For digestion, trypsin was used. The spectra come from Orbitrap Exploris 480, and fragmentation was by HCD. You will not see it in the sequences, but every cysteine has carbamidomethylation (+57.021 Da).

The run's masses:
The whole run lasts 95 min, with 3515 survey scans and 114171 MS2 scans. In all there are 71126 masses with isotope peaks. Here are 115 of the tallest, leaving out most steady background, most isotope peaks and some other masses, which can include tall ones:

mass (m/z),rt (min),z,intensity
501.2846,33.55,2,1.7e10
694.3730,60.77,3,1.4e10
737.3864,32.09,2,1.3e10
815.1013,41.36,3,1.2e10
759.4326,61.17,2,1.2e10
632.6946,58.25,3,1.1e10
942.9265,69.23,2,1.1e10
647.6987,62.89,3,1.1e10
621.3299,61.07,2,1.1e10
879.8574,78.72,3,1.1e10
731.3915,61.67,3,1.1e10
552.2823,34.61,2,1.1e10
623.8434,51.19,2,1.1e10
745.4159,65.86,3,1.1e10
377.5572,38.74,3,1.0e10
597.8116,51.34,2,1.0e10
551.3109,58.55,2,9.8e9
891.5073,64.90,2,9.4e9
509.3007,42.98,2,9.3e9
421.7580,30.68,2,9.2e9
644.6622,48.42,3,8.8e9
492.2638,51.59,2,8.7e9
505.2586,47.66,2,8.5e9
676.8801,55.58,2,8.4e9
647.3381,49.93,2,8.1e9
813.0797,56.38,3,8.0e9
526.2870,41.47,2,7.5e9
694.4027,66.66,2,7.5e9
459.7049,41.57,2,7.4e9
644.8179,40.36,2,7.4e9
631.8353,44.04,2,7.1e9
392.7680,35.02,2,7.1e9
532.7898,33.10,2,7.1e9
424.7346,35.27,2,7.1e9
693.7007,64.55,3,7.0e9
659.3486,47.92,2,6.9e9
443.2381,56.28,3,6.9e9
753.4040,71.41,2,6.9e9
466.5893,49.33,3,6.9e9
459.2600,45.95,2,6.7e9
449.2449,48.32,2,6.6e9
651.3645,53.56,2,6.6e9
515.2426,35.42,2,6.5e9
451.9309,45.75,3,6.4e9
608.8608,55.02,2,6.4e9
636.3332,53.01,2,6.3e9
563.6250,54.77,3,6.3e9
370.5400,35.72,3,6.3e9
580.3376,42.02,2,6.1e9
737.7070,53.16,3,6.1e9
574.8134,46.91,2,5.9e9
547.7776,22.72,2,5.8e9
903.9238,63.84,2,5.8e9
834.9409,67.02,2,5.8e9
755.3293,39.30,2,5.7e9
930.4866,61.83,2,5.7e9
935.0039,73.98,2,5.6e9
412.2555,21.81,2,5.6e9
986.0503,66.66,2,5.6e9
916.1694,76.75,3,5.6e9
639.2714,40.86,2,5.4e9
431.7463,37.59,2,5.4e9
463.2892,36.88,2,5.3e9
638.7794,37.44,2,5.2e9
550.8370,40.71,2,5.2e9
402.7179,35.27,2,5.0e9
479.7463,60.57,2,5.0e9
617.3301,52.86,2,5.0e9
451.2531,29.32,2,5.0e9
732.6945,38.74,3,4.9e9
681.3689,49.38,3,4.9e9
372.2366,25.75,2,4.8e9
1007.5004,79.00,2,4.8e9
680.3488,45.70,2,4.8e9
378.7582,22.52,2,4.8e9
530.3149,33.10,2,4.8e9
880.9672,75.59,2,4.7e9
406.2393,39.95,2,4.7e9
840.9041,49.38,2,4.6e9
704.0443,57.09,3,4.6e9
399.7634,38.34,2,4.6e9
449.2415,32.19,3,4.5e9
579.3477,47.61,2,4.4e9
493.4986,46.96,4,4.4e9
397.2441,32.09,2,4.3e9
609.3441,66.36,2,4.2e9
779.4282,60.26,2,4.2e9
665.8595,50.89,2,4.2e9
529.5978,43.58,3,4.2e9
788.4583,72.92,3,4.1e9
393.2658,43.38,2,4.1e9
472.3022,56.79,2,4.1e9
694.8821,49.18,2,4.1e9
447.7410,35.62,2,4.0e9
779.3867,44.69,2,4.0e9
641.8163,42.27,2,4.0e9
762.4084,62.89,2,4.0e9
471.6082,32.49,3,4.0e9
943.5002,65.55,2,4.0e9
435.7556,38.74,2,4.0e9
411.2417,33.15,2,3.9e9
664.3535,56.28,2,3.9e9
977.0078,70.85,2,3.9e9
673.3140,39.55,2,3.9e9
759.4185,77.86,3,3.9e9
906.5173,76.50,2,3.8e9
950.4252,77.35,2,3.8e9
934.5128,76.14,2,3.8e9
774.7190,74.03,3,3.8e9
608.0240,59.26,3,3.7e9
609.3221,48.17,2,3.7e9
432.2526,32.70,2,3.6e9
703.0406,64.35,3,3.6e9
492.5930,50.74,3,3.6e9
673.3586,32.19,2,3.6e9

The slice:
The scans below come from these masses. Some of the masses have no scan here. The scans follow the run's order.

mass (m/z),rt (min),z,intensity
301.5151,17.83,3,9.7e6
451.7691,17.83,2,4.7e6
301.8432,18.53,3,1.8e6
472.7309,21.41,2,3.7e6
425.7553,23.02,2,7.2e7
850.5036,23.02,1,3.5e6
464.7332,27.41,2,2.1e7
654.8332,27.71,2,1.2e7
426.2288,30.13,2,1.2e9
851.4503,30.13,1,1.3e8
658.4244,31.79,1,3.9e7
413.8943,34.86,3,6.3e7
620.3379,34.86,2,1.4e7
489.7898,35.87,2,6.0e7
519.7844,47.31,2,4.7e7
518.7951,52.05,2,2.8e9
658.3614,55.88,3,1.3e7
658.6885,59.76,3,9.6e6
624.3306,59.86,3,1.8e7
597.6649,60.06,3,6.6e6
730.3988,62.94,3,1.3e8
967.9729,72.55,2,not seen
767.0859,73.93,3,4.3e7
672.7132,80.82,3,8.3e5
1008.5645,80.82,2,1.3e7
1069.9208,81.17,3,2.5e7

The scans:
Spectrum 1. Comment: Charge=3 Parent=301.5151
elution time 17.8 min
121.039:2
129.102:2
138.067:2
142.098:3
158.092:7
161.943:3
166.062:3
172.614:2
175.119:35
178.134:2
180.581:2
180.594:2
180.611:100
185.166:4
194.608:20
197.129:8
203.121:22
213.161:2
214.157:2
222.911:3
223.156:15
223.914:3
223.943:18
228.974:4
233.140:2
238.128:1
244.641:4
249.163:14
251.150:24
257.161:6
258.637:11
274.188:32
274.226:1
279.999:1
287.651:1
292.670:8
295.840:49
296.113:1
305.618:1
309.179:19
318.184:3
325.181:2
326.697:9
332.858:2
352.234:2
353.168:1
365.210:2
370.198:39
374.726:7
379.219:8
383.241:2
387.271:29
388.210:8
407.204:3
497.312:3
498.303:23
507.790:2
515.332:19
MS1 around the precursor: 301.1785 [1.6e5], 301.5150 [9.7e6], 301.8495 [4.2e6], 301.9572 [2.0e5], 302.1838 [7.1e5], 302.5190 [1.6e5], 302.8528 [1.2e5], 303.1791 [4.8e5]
Candidate: HLHQLVR
P(correct): 99%
Peak assignments:
mz,ion
295.840,precursor-NH3^3+
370.198,b3-H2O
175.119,y1
274.188,y2
387.271,y3
251.150,b2
498.303,y4-NH3
194.608,b3^2+
515.332,y4
223.156,a2
258.637,b4^2+
326.697,y5^2+
388.210,b3
374.726,y6-NH3^2+
158.092,y1-NH3
257.161,y2-NH3
185.166,internal-LV-CO
318.184,y5-NH3^2+
233.140,b2-H2O
383.241,y6^2+
213.161,internal-LV

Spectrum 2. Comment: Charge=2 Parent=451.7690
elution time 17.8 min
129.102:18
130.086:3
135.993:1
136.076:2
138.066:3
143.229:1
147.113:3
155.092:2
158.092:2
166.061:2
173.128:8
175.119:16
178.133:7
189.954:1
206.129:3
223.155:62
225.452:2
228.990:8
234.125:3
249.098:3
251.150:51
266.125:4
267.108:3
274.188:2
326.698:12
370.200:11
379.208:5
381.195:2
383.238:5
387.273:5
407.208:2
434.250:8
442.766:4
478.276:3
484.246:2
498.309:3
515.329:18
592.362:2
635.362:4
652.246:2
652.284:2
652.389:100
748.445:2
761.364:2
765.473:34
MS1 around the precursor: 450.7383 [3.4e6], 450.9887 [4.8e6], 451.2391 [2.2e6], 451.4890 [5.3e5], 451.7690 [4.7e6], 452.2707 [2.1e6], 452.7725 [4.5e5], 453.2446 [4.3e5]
Same neutral mass as scan 1, in a different charge state and at about the same time. Recurring here: scan 1's b2, y1, y2, y3, y4, y5^2+ and y6^2+.
Candidate: HLHQLVR
P(correct): 99%
Peak assignments:
mz,ion
652.389,y5
223.155,a2
251.150,b2
765.473,y6
515.329,y4
175.119,y1
326.698,y5^2+
370.200,b3-H2O
383.238,y6^2+
387.273,y3
379.208,internal-LHQ
635.362,y5-NH3
442.766,precursor-H2O^2+
266.125,internal-HQ
498.309,y4-NH3
478.276,internal-HQLV
158.092,y1-NH3
274.188,y2
748.445,y6-NH3

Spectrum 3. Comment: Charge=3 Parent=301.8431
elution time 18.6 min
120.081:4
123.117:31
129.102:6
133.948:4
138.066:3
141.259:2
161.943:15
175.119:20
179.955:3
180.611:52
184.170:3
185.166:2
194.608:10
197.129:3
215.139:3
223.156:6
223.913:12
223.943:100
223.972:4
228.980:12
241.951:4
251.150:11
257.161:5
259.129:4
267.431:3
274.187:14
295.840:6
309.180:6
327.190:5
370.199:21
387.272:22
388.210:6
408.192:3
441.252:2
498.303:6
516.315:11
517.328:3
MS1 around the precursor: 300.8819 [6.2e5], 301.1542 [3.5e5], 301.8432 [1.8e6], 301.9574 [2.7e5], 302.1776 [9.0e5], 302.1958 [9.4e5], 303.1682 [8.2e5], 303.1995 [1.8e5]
Against scan 1, the neutral mass is about 0.98 Da heavier. Shared peaks include that scan's b2, b3, b3^2+, y1, y2 and y3. Shifted by that mass, divided by the ion's charge: scan 1's b4^2+ to 259.129, y4 to 516.315, y5^2+ to 327.190.
Candidate: HLHQ(+0.98)LVR
P(correct): 99%
Peak assignments:
mz,ion
387.272,y3
370.199,b3-H2O
175.119,y1
274.187,y2
516.315,y4
251.150,b2
194.608,b3^2+
223.156,a2
388.210,b3
295.840,precursor-H2O^3+
498.303,y4-H2O
327.190,y5^2+
257.161,y2-NH3
259.129,b4^2+

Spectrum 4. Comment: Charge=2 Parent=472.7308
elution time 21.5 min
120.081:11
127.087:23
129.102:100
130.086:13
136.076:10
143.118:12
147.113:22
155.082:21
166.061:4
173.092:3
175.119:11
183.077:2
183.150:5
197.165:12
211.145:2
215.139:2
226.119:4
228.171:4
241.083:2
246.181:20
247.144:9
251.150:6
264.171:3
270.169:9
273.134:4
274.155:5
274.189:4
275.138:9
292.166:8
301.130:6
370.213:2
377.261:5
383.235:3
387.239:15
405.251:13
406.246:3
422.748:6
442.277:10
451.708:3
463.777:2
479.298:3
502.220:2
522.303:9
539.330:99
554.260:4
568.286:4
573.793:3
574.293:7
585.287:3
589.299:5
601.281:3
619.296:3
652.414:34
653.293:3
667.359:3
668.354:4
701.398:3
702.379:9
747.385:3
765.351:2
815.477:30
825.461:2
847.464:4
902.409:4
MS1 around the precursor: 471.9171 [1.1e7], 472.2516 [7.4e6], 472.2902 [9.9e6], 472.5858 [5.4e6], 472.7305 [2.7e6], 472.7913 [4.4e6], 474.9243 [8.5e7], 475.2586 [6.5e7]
Candidate: KYPDFM(+15.99)K
P(correct): 75%
Peak assignments:
mz,ion
129.102,y1-H2O
147.113,y1
130.086,y1-NH3
120.081,F immonium
136.076,Y immonium
275.138,b2-NH3
292.166,b2
274.155,b2-H2O
589.299,y5-CH4SO
653.293,y5
264.171,a2
Further peaks fit a co-eluting peptide: KYIPPVAR (2+, m/z 472.29): y1 175.119, b3 405.251, y4 442.277, y5 539.330, y6 652.414, y7 815.477

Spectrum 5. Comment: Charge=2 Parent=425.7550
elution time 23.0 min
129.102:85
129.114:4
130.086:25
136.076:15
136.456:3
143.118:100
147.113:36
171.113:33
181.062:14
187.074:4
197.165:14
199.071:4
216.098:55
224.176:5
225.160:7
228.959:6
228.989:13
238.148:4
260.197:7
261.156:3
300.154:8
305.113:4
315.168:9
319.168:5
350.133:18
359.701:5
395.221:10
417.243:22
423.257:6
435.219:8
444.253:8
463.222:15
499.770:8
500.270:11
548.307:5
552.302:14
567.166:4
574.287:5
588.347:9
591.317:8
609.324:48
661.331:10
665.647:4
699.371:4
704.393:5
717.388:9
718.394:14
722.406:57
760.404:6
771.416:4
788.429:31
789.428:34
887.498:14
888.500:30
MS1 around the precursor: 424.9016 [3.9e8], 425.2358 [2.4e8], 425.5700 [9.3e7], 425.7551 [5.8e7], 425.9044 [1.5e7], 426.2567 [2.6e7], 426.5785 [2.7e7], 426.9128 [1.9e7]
Candidate: KLGEYLK
P(correct): 95%
Peak assignments:
mz,ion
129.102,y1-H2O
722.406,y6
609.324,y5
147.113,y1
130.086,y1-NH3
417.243,precursor-NH3^2+
350.133,internal-GEY
136.076,Y immonium
552.302,y4
300.154,internal-LGE
591.317,b5
260.197,y2
225.160,b2-NH3
423.257,y3
704.393,b6
574.287,b5-NH3
224.176,b2-H2O
Further peaks fit a co-eluting peptide: AVSQVAELRGDK (3+, m/z 424.90): b2 171.113, y5 588.347, y6 717.388, y7 788.429, y8 887.498

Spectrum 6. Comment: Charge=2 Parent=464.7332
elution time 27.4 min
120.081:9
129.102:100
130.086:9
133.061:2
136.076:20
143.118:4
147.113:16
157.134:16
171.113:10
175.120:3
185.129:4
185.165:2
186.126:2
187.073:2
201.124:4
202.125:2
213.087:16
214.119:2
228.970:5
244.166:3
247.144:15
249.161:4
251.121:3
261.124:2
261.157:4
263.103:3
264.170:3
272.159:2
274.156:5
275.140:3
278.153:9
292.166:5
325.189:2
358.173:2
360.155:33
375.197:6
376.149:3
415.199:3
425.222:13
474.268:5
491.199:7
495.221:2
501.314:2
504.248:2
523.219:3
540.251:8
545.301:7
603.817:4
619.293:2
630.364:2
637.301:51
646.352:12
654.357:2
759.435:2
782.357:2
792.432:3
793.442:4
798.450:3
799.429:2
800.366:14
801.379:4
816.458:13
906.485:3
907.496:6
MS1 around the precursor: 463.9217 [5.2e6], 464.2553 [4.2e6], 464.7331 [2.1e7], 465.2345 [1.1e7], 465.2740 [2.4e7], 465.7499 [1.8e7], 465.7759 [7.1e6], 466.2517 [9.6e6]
Candidate: KYPDFMK
P(correct): 99%
Peak assignments:
mz,ion
129.102,y1-H2O
637.301,y5
360.155,internal-PDF
136.076,Y immonium
147.113,y1
800.366,y6
425.222,y3
130.086,y1-NH3
278.153,y2
120.081,F immonium
540.251,y4
491.199,internal-PDFM
274.156,b2-H2O
292.166,b2
275.140,b2-NH3
376.149,internal-YPD
523.219,y4-NH3
264.170,a2
504.248,b4
782.357,b6
619.293,y5-H2O
261.124,y2-NH3
Further peaks fit a co-eluting peptide: IGLTAVNNK (2+, m/z 465.27): b2 171.113, y2 261.157, y3 375.197, y4 474.268, y5 545.301, y6 646.352, y7 759.435, y8 816.458

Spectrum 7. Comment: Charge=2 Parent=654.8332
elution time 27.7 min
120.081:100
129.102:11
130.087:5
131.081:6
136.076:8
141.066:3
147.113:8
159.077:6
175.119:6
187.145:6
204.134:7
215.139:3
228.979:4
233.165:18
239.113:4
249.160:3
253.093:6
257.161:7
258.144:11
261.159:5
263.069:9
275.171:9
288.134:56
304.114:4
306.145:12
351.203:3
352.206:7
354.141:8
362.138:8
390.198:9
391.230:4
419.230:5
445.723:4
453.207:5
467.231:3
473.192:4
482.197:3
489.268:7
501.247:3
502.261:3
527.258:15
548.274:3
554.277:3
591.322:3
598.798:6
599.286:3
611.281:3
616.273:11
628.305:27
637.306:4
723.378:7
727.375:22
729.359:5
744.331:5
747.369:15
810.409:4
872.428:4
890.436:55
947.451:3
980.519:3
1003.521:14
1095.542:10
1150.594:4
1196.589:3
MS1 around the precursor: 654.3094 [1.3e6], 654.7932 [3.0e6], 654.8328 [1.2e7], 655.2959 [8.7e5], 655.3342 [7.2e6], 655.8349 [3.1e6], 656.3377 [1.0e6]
Candidate: GTFIYVTHDQK
P(correct): 99%
Peak assignments:
mz,ion
120.081,F immonium
288.134,b3-H2O
890.436,y7
628.305,y5
727.375,y6
233.165,internal-FI-CO
527.258,y4
1003.521,y8
306.145,b3
129.102,y1-H2O
258.144,y2-NH3
390.198,y3
275.171,y2
147.113,y1
136.076,Y immonium
354.141,internal-THD
257.161,y2-H2O
253.093,internal-HD
131.081,a2
159.077,b2
261.159,internal-FI
419.230,b4
130.087,y1-NH3
453.207,internal-VTHD
872.428,y7-H2O
1150.594,y9
445.723,y7^2+
239.113,internal-TH
141.066,b2-H2O
502.261,y8^2+
611.281,y5-NH3
482.197,internal-THDQ
501.247,internal-YVTH

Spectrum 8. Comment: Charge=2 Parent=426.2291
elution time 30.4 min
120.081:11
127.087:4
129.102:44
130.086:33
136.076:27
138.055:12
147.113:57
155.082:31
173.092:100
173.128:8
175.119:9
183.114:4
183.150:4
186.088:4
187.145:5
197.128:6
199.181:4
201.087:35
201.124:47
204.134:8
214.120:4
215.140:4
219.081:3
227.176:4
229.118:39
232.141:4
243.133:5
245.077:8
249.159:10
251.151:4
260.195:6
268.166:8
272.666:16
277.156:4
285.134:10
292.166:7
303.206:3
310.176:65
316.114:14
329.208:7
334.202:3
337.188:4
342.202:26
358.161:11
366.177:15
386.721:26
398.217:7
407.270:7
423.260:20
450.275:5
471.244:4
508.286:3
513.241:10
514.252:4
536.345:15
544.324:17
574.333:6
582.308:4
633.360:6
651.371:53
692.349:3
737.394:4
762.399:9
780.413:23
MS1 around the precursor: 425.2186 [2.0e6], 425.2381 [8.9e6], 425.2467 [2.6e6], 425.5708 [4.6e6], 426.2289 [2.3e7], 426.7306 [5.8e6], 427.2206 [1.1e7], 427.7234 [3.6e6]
Candidate: AEDLLYK
P(correct): 99%
Peak assignments:
mz,ion
173.092,a2
310.176,y2
147.113,y1
651.371,y5
201.124,internal-DL-CO
129.102,y1-H2O
229.118,internal-DL
201.087,b2
130.086,y1-NH3
136.076,Y immonium
342.202,internal-DLL
780.413,y6
423.260,y3
536.345,y4
316.114,b3
358.161,internal-EDL
249.159,internal-LY-CO
762.399,y6-H2O
245.077,internal-ED
292.166,y2-H2O
633.360,y5-H2O
227.176,internal-LL
471.244,internal-EDLL
277.156,internal-LY
199.181,internal-LL-CO

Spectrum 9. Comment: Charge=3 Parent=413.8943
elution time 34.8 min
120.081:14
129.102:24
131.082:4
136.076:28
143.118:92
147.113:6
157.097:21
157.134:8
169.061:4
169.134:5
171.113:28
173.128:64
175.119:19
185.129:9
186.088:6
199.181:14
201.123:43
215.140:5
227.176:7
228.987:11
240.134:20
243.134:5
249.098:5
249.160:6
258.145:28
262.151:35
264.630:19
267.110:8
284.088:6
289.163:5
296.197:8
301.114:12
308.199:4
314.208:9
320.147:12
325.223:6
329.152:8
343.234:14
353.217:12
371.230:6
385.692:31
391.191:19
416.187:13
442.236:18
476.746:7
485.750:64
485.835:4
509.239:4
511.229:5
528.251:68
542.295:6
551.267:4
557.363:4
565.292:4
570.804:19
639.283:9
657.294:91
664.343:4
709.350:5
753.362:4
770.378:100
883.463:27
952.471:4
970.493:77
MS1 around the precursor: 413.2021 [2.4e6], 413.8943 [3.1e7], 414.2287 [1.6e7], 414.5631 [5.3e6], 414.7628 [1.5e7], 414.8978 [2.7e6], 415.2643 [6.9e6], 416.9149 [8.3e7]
Candidate: VGISLLEHESR
P(correct): 99%
Peak assignments:
mz,ion
770.378,y6
143.118,internal-GI-CO
657.294,y5
970.493,y8
528.251,y4
173.128,internal-IS-CO
485.750,y8^2+
201.123,internal-IS
262.151,y2
385.692,y6^2+
258.145,internal-GIS
171.113,internal-GI
883.463,y7
129.102,a2
157.097,b2
240.134,internal-GIS-H2O
391.191,y3
570.804,y10^2+
264.630,y4^2+
175.119,y1
442.236,y7^2+
199.181,internal-LL-CO
320.147,y5-H2O^2+
639.283,y5-H2O
314.208,internal-ISL
329.152,y5^2+
267.110,internal-EH
296.197,internal-ISL-H2O
476.746,y8-H2O^2+
227.176,internal-LL
542.295,y9^2+
371.230,internal-GISL
215.140,internal-LE-CO
243.134,internal-LE
249.098,internal-EH-H2O
511.229,y4-NH3
509.239,internal-LEHE

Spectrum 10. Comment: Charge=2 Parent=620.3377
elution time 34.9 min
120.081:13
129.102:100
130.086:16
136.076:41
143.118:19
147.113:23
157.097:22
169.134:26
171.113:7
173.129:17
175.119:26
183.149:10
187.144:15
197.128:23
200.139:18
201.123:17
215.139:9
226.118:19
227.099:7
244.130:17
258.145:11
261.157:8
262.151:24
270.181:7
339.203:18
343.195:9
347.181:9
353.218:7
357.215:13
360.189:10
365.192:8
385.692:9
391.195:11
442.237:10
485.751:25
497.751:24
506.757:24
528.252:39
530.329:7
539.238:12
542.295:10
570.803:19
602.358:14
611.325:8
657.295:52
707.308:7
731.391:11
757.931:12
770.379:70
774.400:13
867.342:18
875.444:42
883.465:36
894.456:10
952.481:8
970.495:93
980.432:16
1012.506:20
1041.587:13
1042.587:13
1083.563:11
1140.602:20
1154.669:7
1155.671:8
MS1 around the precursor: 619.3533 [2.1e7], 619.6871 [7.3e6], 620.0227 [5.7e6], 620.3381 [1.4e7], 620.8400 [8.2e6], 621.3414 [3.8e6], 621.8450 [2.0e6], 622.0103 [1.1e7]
The same neutral mass as scan 9, in a different charge state and at about the same time. Shared peaks include scan 9's y6, y6^2+, y7, y7^2+, y8, y8^2+, y9^2+ and y10^2+.
Candidate: VGISLLEHESR
P(correct): 99%
Peak assignments:
mz,ion
129.102,a2
970.495,y8
770.379,y6
657.295,y5
528.252,y4
883.465,y7
175.119,y1
485.751,y8^2+
262.151,y2
157.097,b2
1140.602,y10
570.803,y10^2+
143.118,internal-GI-CO
339.203,b4-H2O
201.123,internal-IS
173.129,internal-IS-CO
357.215,b4
258.145,internal-GIS
391.195,y3
442.237,y7^2+
542.295,y9^2+
385.692,y6^2+
611.325,precursor-H2O^2+
952.481,y8-H2O
270.181,b3
171.113,internal-GI

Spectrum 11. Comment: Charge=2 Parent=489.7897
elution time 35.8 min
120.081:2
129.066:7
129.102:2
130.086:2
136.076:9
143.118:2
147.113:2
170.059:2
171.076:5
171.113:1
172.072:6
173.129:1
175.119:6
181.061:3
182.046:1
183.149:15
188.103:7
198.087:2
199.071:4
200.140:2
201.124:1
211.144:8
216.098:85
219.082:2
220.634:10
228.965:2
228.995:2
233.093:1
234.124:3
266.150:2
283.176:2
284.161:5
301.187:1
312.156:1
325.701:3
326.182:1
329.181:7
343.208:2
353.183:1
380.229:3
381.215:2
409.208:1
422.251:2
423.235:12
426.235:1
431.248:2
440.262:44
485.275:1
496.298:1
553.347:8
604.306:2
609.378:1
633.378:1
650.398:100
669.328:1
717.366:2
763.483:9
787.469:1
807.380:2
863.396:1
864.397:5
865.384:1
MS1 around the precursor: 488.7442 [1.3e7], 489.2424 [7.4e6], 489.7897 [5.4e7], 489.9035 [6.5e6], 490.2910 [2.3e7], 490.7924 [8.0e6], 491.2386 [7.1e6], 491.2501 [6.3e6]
Candidate: TNLPIPPAR
P(correct): 99%
Peak assignments:
mz,ion
650.398,y6
216.098,b2
440.262,y4
183.149,internal-LP-CO
423.235,y4-NH3
220.634,y4^2+
763.483,y7
211.144,internal-LP
553.347,y5
188.103,a2
329.181,b3
175.119,y1
199.071,b2-NH3
325.701,y6^2+
198.087,b2-H2O
343.208,y3
422.251,y4-H2O
266.150,internal-PPA
426.235,b4
312.156,b3-NH3
409.208,b4-NH3
326.182,y3-NH3
301.187,a3

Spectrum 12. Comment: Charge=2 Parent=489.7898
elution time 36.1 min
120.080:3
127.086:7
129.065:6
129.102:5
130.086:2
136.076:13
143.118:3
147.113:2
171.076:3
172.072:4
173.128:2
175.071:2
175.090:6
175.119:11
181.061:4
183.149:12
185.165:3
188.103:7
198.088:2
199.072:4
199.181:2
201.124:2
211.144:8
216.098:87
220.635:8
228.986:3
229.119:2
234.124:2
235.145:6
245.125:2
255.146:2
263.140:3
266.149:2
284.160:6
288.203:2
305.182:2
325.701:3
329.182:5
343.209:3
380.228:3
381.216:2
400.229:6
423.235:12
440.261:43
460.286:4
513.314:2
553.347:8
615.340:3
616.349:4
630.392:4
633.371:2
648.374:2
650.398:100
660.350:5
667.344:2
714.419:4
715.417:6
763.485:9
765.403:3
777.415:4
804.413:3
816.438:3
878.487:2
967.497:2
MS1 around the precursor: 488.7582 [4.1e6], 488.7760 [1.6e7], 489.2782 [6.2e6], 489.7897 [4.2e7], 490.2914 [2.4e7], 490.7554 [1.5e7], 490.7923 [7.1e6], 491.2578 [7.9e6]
The same precursor as scan 11 and at about the same time. Shared peaks include that scan's y1, y3, y4, y4^2+, y5, y6, y6^2+ and y7.
Candidate: TNLPIPPAR
P(correct): 99%
Peak assignments:
mz,ion
650.398,y6
216.098,b2
440.261,y4
183.149,internal-LP-CO
423.235,y4-NH3
175.119,y1
763.485,y7
553.347,y5
220.635,y4^2+
211.144,internal-LP
188.103,a2
715.417,b7-H2O
329.182,b3
199.072,b2-NH3
325.701,y6^2+
343.209,y3
633.371,y6-NH3
198.088,b2-H2O
266.149,internal-PPA

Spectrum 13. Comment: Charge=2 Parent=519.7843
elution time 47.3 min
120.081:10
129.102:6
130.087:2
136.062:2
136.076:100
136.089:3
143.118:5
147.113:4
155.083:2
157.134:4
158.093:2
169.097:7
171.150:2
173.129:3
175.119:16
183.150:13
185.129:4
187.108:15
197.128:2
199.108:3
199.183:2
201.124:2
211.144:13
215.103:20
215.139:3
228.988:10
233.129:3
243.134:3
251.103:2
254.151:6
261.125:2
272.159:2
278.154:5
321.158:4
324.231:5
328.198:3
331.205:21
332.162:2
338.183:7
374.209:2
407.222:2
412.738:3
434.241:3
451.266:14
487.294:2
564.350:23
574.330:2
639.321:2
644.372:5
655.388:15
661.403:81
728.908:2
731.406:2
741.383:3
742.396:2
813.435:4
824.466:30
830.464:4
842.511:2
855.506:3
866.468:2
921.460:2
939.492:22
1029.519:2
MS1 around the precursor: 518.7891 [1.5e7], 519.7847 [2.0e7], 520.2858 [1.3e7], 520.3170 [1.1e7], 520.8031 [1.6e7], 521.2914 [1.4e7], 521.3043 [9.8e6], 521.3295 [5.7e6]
Candidate: VDYPLIYR
P(correct): 99%
Peak assignments:
mz,ion
136.076,Y immonium
661.403,y5
824.466,y6
564.350,y4
939.492,y7
331.205,y5^2+
215.103,b2
175.119,y1
187.108,a2
451.266,y3
211.144,internal-PL
183.150,internal-PL-CO
338.183,y2
324.231,internal-PLI
644.372,y5-NH3
321.158,y2-NH3
412.738,y6^2+
233.129,internal-YP-CO
434.241,y3-NH3
261.125,internal-YP
487.294,internal-YPLI
374.209,internal-YPL
158.093,y1-NH3

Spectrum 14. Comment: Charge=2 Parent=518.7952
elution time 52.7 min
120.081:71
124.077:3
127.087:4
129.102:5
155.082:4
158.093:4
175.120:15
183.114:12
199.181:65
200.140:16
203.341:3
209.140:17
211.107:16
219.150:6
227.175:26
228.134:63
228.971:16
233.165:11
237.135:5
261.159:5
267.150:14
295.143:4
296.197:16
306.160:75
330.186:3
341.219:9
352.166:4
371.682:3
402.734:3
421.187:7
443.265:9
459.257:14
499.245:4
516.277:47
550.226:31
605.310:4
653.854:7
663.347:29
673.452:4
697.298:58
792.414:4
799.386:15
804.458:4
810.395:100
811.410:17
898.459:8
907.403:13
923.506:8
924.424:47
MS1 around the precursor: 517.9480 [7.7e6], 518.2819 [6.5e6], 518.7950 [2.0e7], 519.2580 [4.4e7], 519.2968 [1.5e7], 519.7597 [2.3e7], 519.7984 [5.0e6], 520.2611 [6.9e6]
Candidate: no confident match
Part of the spectrum fits: INLFEDMR (2+, m/z 519.26): y1 175.120, b2 228.134, y2 306.160, b3 341.219, y3 421.187, y4 550.226, y5 697.298, y7 924.424

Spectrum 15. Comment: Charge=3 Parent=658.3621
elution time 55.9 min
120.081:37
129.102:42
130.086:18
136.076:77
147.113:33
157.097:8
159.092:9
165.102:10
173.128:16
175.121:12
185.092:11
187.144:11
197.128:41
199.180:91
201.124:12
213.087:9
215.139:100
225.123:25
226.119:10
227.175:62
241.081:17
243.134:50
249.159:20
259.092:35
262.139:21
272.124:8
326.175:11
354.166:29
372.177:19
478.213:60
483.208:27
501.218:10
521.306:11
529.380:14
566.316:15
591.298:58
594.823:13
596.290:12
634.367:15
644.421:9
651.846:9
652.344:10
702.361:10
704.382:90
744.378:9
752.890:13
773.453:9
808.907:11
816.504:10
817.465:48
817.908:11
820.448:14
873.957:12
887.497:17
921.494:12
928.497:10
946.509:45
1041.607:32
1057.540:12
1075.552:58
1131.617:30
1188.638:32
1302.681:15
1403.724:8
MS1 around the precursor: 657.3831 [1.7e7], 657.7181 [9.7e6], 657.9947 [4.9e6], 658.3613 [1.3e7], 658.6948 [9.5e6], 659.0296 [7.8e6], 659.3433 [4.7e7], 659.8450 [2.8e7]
Candidate: ILIETTNGPFNEDLLRK
P(correct): 99%
Peak assignments:
mz,ion
199.180,a2
227.175,b2
129.102,y1-H2O
120.081,F immonium
147.113,y1
1188.638,y10
1131.617,y9
130.086,y1-NH3
887.497,y7
566.316,y9^2+
1302.681,y11
529.380,y4
752.890,y13^2+
594.823,y10^2+
873.957,y15^2+
921.494,b9-H2O
808.907,y14-NH3^2+
702.361,y12^2+
652.344,y11^2+ M+1
773.453,y6
744.378,y13-NH3^2+
651.846,y11^2+
1403.724,y12

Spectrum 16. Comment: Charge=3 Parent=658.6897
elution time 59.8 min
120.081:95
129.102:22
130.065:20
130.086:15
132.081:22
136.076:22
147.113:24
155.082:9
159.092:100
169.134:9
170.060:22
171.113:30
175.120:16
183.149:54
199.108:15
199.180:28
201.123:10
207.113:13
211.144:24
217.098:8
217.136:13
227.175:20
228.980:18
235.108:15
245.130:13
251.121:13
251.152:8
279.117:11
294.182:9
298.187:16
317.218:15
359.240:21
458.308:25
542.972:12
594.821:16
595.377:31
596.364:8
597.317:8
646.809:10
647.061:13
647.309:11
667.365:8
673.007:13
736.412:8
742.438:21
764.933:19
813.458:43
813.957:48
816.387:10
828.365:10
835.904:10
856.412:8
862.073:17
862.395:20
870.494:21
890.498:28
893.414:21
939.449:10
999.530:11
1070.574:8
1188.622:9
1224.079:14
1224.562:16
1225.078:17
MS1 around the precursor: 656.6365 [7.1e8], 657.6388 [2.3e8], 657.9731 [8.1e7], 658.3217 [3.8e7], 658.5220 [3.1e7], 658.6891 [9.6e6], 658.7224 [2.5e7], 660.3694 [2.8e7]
Candidate: ILIETTN(+0.98)GPFNEDLLRK
P(correct): 25%
Peak assignments:
mz,ion
120.081,F immonium
199.180,a2
147.113,y1
129.102,y1-H2O
227.175,b2
594.821,y10^2+
130.086,y1-NH3
1188.622,y10

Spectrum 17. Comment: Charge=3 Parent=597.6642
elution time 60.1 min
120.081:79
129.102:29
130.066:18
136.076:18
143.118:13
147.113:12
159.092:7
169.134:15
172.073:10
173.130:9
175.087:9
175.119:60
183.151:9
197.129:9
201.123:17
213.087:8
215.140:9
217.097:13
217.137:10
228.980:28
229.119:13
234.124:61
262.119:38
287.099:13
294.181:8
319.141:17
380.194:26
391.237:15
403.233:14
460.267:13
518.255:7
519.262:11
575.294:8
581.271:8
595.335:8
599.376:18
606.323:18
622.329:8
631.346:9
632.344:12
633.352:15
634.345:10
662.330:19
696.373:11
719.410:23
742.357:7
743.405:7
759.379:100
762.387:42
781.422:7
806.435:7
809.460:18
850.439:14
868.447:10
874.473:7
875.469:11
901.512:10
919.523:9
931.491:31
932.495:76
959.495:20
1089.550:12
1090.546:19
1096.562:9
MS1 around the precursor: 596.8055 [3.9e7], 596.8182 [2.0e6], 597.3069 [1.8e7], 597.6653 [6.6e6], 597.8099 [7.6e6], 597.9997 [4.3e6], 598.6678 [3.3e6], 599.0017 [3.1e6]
Candidate: IKGGSYIISLPSDWVR
P(correct): 99%
Peak assignments:
mz,ion
759.379,y6
175.119,y1
380.194,y6^2+
719.410,b7
959.495,y8
662.330,y5
136.076,Y immonium
606.323,b6
460.267,y3
901.512,b9-H2O
919.523,b9
575.294,y4
159.092,W immonium
742.357,y6-NH3
Further peaks fit a co-eluting peptide: NFGIEIDLDR (2+, m/z 596.30): b2 262.119, b3 319.141, y3 403.233, y4 518.255, y5 631.346

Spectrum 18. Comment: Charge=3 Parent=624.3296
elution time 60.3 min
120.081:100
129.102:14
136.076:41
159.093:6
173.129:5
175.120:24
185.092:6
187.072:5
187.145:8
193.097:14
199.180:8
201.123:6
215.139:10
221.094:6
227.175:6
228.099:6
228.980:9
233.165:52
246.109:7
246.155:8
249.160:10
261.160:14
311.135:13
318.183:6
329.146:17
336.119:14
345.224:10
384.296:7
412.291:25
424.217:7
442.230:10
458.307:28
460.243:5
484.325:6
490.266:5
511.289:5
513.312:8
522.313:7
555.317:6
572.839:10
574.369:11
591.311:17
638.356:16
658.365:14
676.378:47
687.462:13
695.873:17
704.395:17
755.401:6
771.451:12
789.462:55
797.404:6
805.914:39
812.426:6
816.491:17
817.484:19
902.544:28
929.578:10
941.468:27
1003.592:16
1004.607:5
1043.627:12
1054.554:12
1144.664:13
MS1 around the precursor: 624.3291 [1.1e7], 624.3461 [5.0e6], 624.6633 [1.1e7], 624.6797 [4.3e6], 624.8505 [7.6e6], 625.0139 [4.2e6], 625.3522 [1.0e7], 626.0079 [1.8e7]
Candidate: FLGYDMTNLEIAK(+14.02)VSR
P(correct): 85%
Peak assignments:
mz,ion
120.081,F immonium
233.165,a2
136.076,Y immonium
805.914,y14^2+
175.120,y1
695.873,y12^2+
816.491,y7
638.356,y11^2+
336.119,internal-GYD
193.097,internal-GY-CO
261.160,b2
1144.664,y10
687.462,y6
1043.627,y9
574.369,y5
572.839,y10^2+
929.578,y8
513.312,y9-H2O^2+
522.313,y9^2+
797.404,y14-NH3^2+
221.094,internal-GY
318.183,b3

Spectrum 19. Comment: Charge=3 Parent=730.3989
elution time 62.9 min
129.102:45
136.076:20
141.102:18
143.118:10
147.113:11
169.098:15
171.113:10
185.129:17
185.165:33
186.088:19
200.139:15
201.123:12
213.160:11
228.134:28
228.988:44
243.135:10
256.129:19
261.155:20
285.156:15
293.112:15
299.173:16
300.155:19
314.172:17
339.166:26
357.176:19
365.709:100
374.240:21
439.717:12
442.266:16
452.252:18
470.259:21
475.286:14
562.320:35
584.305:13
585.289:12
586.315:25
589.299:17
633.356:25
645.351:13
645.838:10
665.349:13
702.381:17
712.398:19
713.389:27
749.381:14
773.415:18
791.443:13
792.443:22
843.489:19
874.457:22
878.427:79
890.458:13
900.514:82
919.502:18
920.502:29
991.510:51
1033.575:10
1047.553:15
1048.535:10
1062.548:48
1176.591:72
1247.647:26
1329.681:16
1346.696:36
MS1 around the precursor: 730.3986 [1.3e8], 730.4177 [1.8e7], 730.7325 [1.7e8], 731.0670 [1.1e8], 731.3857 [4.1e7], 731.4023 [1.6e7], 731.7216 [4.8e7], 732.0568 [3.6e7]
Candidate: KSQLEYELANLGIPASTLNK
P(correct): 99%
Peak assignments:
mz,ion
365.709,y7^2+
900.514,y9
878.427,b7
1176.591,b10
991.510,b8
1062.548,b9
129.102,y1-H2O
1346.696,b12
562.320,y5
228.134,internal-NL
713.389,y7-NH3
586.315,b5
633.356,y6
470.259,internal-PASTL
374.240,y3
136.076,Y immonium
261.155,y2
357.176,internal-PAST
186.088,internal-AN
843.489,y8
256.129,internal-PAS
712.398,y7-H2O
141.102,internal-PA-CO
314.172,internal-ELA
185.129,internal-LA
299.173,internal-LAN
1329.681,b12-NH3
285.156,internal-NLG
200.139,internal-NL-CO
293.112,internal-EY
169.098,internal-PA
749.381,b6
475.286,y4
584.305,internal-PASTLN
439.717,b7^2+
147.113,y1
243.135,internal-LE
Further peaks fit a co-eluting peptide: IGEILGLHEDQLTALSTPER (3+, m/z 731.39): b2 171.113, b3 300.155, y6 702.381, y7 773.415, y8 874.457

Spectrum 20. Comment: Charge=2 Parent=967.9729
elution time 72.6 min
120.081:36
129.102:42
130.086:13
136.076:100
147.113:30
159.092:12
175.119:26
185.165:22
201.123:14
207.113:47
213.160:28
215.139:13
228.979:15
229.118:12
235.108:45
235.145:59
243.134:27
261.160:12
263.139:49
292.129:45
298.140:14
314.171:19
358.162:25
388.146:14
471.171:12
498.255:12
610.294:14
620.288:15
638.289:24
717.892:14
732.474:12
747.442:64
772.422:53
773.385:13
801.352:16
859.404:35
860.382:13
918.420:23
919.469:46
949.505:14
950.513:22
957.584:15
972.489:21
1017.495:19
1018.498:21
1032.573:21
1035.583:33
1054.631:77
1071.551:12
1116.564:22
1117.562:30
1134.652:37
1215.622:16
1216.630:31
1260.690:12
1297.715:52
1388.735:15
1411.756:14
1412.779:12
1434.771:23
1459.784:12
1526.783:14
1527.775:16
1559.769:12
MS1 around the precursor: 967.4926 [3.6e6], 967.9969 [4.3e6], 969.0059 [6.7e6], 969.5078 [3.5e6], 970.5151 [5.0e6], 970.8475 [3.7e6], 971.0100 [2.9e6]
Candidate: NSIECFLVLPDEEIEK
P(correct): 75%
Peak assignments:
mz,ion
129.102,y1-H2O
120.081,F immonium
859.404,y7
147.113,y1
972.489,y8
298.140,b3-NH3
130.086,y1-NH3
1071.551,y9

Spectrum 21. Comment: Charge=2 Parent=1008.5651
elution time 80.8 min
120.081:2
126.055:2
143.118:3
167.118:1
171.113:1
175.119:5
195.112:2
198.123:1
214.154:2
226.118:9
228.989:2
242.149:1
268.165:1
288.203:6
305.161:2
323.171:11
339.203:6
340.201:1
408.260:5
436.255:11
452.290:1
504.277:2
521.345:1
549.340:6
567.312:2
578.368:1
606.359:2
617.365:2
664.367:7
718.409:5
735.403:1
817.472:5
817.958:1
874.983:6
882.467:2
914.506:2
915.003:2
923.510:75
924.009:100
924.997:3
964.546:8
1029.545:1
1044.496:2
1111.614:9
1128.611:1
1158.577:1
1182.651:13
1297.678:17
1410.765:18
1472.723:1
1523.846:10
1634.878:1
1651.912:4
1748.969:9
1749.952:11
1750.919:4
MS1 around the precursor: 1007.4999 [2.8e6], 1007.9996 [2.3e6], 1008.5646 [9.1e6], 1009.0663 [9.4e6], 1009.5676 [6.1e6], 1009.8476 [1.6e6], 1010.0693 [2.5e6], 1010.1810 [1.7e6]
Candidate: GIPPQIIDAFFVTLSEIR
P(correct): 99%
Peak assignments:
mz,ion
924.009,y16^2+ M+1
923.510,y16^2+
1410.765,y12
1297.678,y11
1182.651,y10
323.171,internal-PPQ
436.255,internal-IPPQ
1523.846,y13
226.118,internal-PQ
1748.969,y15
1111.614,y9
964.546,y8
664.367,internal-PPQIID
549.340,internal-PPQII
339.203,internal-PQI
874.983,y15^2+
288.203,y2
817.472,y7
718.409,y6
175.119,y1
1651.912,y14
143.118,a2
915.003,y16-NH3^2+
504.277,y4
214.154,internal-QI-CO
567.312,internal-PQIID
120.081,F immonium
195.112,internal-PP
617.365,y5
606.359,b6
914.506,y16-H2O^2+
452.290,internal-PQII
242.149,internal-QI
1634.878,y14-NH3
198.123,internal-PQ-CO
171.113,b2
268.165,b3
167.118,internal-PP-CO
578.368,a6

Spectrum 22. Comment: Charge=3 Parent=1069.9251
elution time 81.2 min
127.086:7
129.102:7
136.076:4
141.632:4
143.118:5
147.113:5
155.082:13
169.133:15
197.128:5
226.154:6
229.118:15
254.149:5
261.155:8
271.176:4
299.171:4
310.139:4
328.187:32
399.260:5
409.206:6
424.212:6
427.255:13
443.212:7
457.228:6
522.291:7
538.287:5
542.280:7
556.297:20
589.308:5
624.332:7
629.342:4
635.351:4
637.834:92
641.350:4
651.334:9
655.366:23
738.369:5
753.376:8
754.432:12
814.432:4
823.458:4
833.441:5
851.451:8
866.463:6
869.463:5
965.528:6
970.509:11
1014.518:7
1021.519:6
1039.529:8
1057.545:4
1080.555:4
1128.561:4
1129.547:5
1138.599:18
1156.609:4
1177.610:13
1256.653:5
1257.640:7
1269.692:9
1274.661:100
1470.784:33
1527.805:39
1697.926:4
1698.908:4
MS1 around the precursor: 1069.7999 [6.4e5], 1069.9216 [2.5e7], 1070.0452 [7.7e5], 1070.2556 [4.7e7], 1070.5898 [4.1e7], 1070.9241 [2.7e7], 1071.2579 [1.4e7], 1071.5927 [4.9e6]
Candidate: LDVVEVVDTSVLLGAGIGPVPPDVIESLYNK
P(correct): 90%
Peak assignments:
mz,ion
1274.661,y11
637.834,y11^2+
1527.805,y14
1470.784,y13
328.187,b3
655.366,b6
556.297,b5
1138.599,b11-H2O
169.133,internal-PV-CO
229.118,b2
427.255,b4
155.082,internal-GP
1177.610,y10
754.432,b7
970.509,b9
651.334,internal-PPDVIE
1269.692,b12
851.451,b8-H2O
261.155,y2
1039.529,b10-H2O
753.376,y6
127.086,internal-GP-CO
443.212,internal-DVVE
1257.640,y11-NH3
624.332,y5
129.102,y1-H2O
522.291,internal-PPDVI
965.528,y8
409.206,internal-VPPD
866.463,y7
457.228,internal-DVIE
254.149,internal-GPV
869.463,b8
399.260,a4
197.128,internal-PV
589.308,y10^2+
538.287,b5-H2O
147.113,y1
1256.653,y11-H2O
299.171,internal-LGAG
1156.609,b11
136.076,Y immonium
310.139,internal-PPD
1080.555,y9
1057.545,b10

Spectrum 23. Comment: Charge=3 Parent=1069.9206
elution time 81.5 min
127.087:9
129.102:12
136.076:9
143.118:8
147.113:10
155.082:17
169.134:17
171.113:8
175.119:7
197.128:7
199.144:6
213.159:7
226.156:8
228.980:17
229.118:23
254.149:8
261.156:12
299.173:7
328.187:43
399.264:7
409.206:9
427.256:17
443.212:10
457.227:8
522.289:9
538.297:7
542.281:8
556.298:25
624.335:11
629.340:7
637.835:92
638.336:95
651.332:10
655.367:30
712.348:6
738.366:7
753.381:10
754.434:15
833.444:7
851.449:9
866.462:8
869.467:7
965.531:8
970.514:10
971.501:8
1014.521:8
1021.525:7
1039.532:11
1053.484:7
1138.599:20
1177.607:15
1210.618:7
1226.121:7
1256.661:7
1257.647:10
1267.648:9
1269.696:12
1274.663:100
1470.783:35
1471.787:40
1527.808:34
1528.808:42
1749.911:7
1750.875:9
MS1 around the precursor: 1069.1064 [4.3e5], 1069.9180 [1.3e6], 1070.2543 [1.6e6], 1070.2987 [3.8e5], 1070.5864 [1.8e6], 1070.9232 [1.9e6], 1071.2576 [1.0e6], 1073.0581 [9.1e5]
The same precursor as scan 22 and at about the same time. Shared peaks include scan 22's y6, y7, y8, y10, y11, y11^2+, y13 and y14.
Candidate: LDVVEVVDTSVLLGAGIGPVPPDVIESLYNK
P(correct): 99%
Peak assignments:
mz,ion
1274.663,y11
638.336,y11^2+ M+1
637.835,y11^2+
328.187,b3
1528.808,y14 M+1
1471.787,y13 M+1
1470.783,y13
1527.808,y14
655.367,b6
556.298,b5
229.118,b2
1138.599,b11-H2O
155.082,internal-GP
169.134,internal-PV-CO
427.256,b4
1177.607,y10
754.434,b7
129.102,y1-H2O
261.156,y2
1269.696,b12
624.335,y5
1039.532,b10-H2O
147.113,y1
1257.647,y11-NH3
443.212,internal-DVVE
651.332,internal-PPDVIE
753.381,y6
970.514,b9
127.087,internal-GP-CO
522.289,internal-PPDVI
851.449,b8-H2O
136.076,Y immonium
409.206,internal-VPPD
866.462,y7
254.149,internal-GPV
143.118,internal-LG-CO
965.531,y8
457.227,internal-DVIE
171.113,internal-LG
197.128,internal-PV
399.264,a4
869.467,b8
299.173,internal-LGAG
1256.661,y11-H2O
213.159,internal-VL
199.144,internal-VV

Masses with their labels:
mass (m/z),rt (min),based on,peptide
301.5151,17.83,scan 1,HLHQLVR
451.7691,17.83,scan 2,HLHQLVR
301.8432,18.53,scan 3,HLHQ(+0.98)LVR
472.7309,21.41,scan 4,KYPDFM(+15.99)K (uncertain)
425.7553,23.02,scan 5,KLGEYLK
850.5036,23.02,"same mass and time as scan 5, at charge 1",KLGEYLK
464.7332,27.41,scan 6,KYPDFMK
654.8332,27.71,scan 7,GTFIYVTHDQK
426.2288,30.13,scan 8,AEDLLYK
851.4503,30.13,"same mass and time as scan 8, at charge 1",AEDLLYK
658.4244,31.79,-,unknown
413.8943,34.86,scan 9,VGISLLEHESR
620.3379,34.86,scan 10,VGISLLEHESR
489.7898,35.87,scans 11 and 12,TNLPIPPAR
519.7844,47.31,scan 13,VDYPLIYR
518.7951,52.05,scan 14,unknown
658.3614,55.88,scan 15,ILIETTNGPFNEDLLRK
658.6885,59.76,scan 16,ILIETTN(+0.98)GPFNEDLLRK (only a guess)
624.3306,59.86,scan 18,FLGYDMTNLEIAK(+14.02)VSR
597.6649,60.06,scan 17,IKGGSYIISLPSDWVR
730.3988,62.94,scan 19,KSQLEYELANLGIPASTLNK
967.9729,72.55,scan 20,NSIECFLVLPDEEIEK (uncertain)
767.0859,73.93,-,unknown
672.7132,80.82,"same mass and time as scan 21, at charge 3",GIPPQIIDAFFVTLSEIR
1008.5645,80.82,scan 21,GIPPQIIDAFFVTLSEIR
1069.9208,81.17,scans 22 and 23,LDVVEVVDTSVLLGAGIGPVPPDVIESLYNK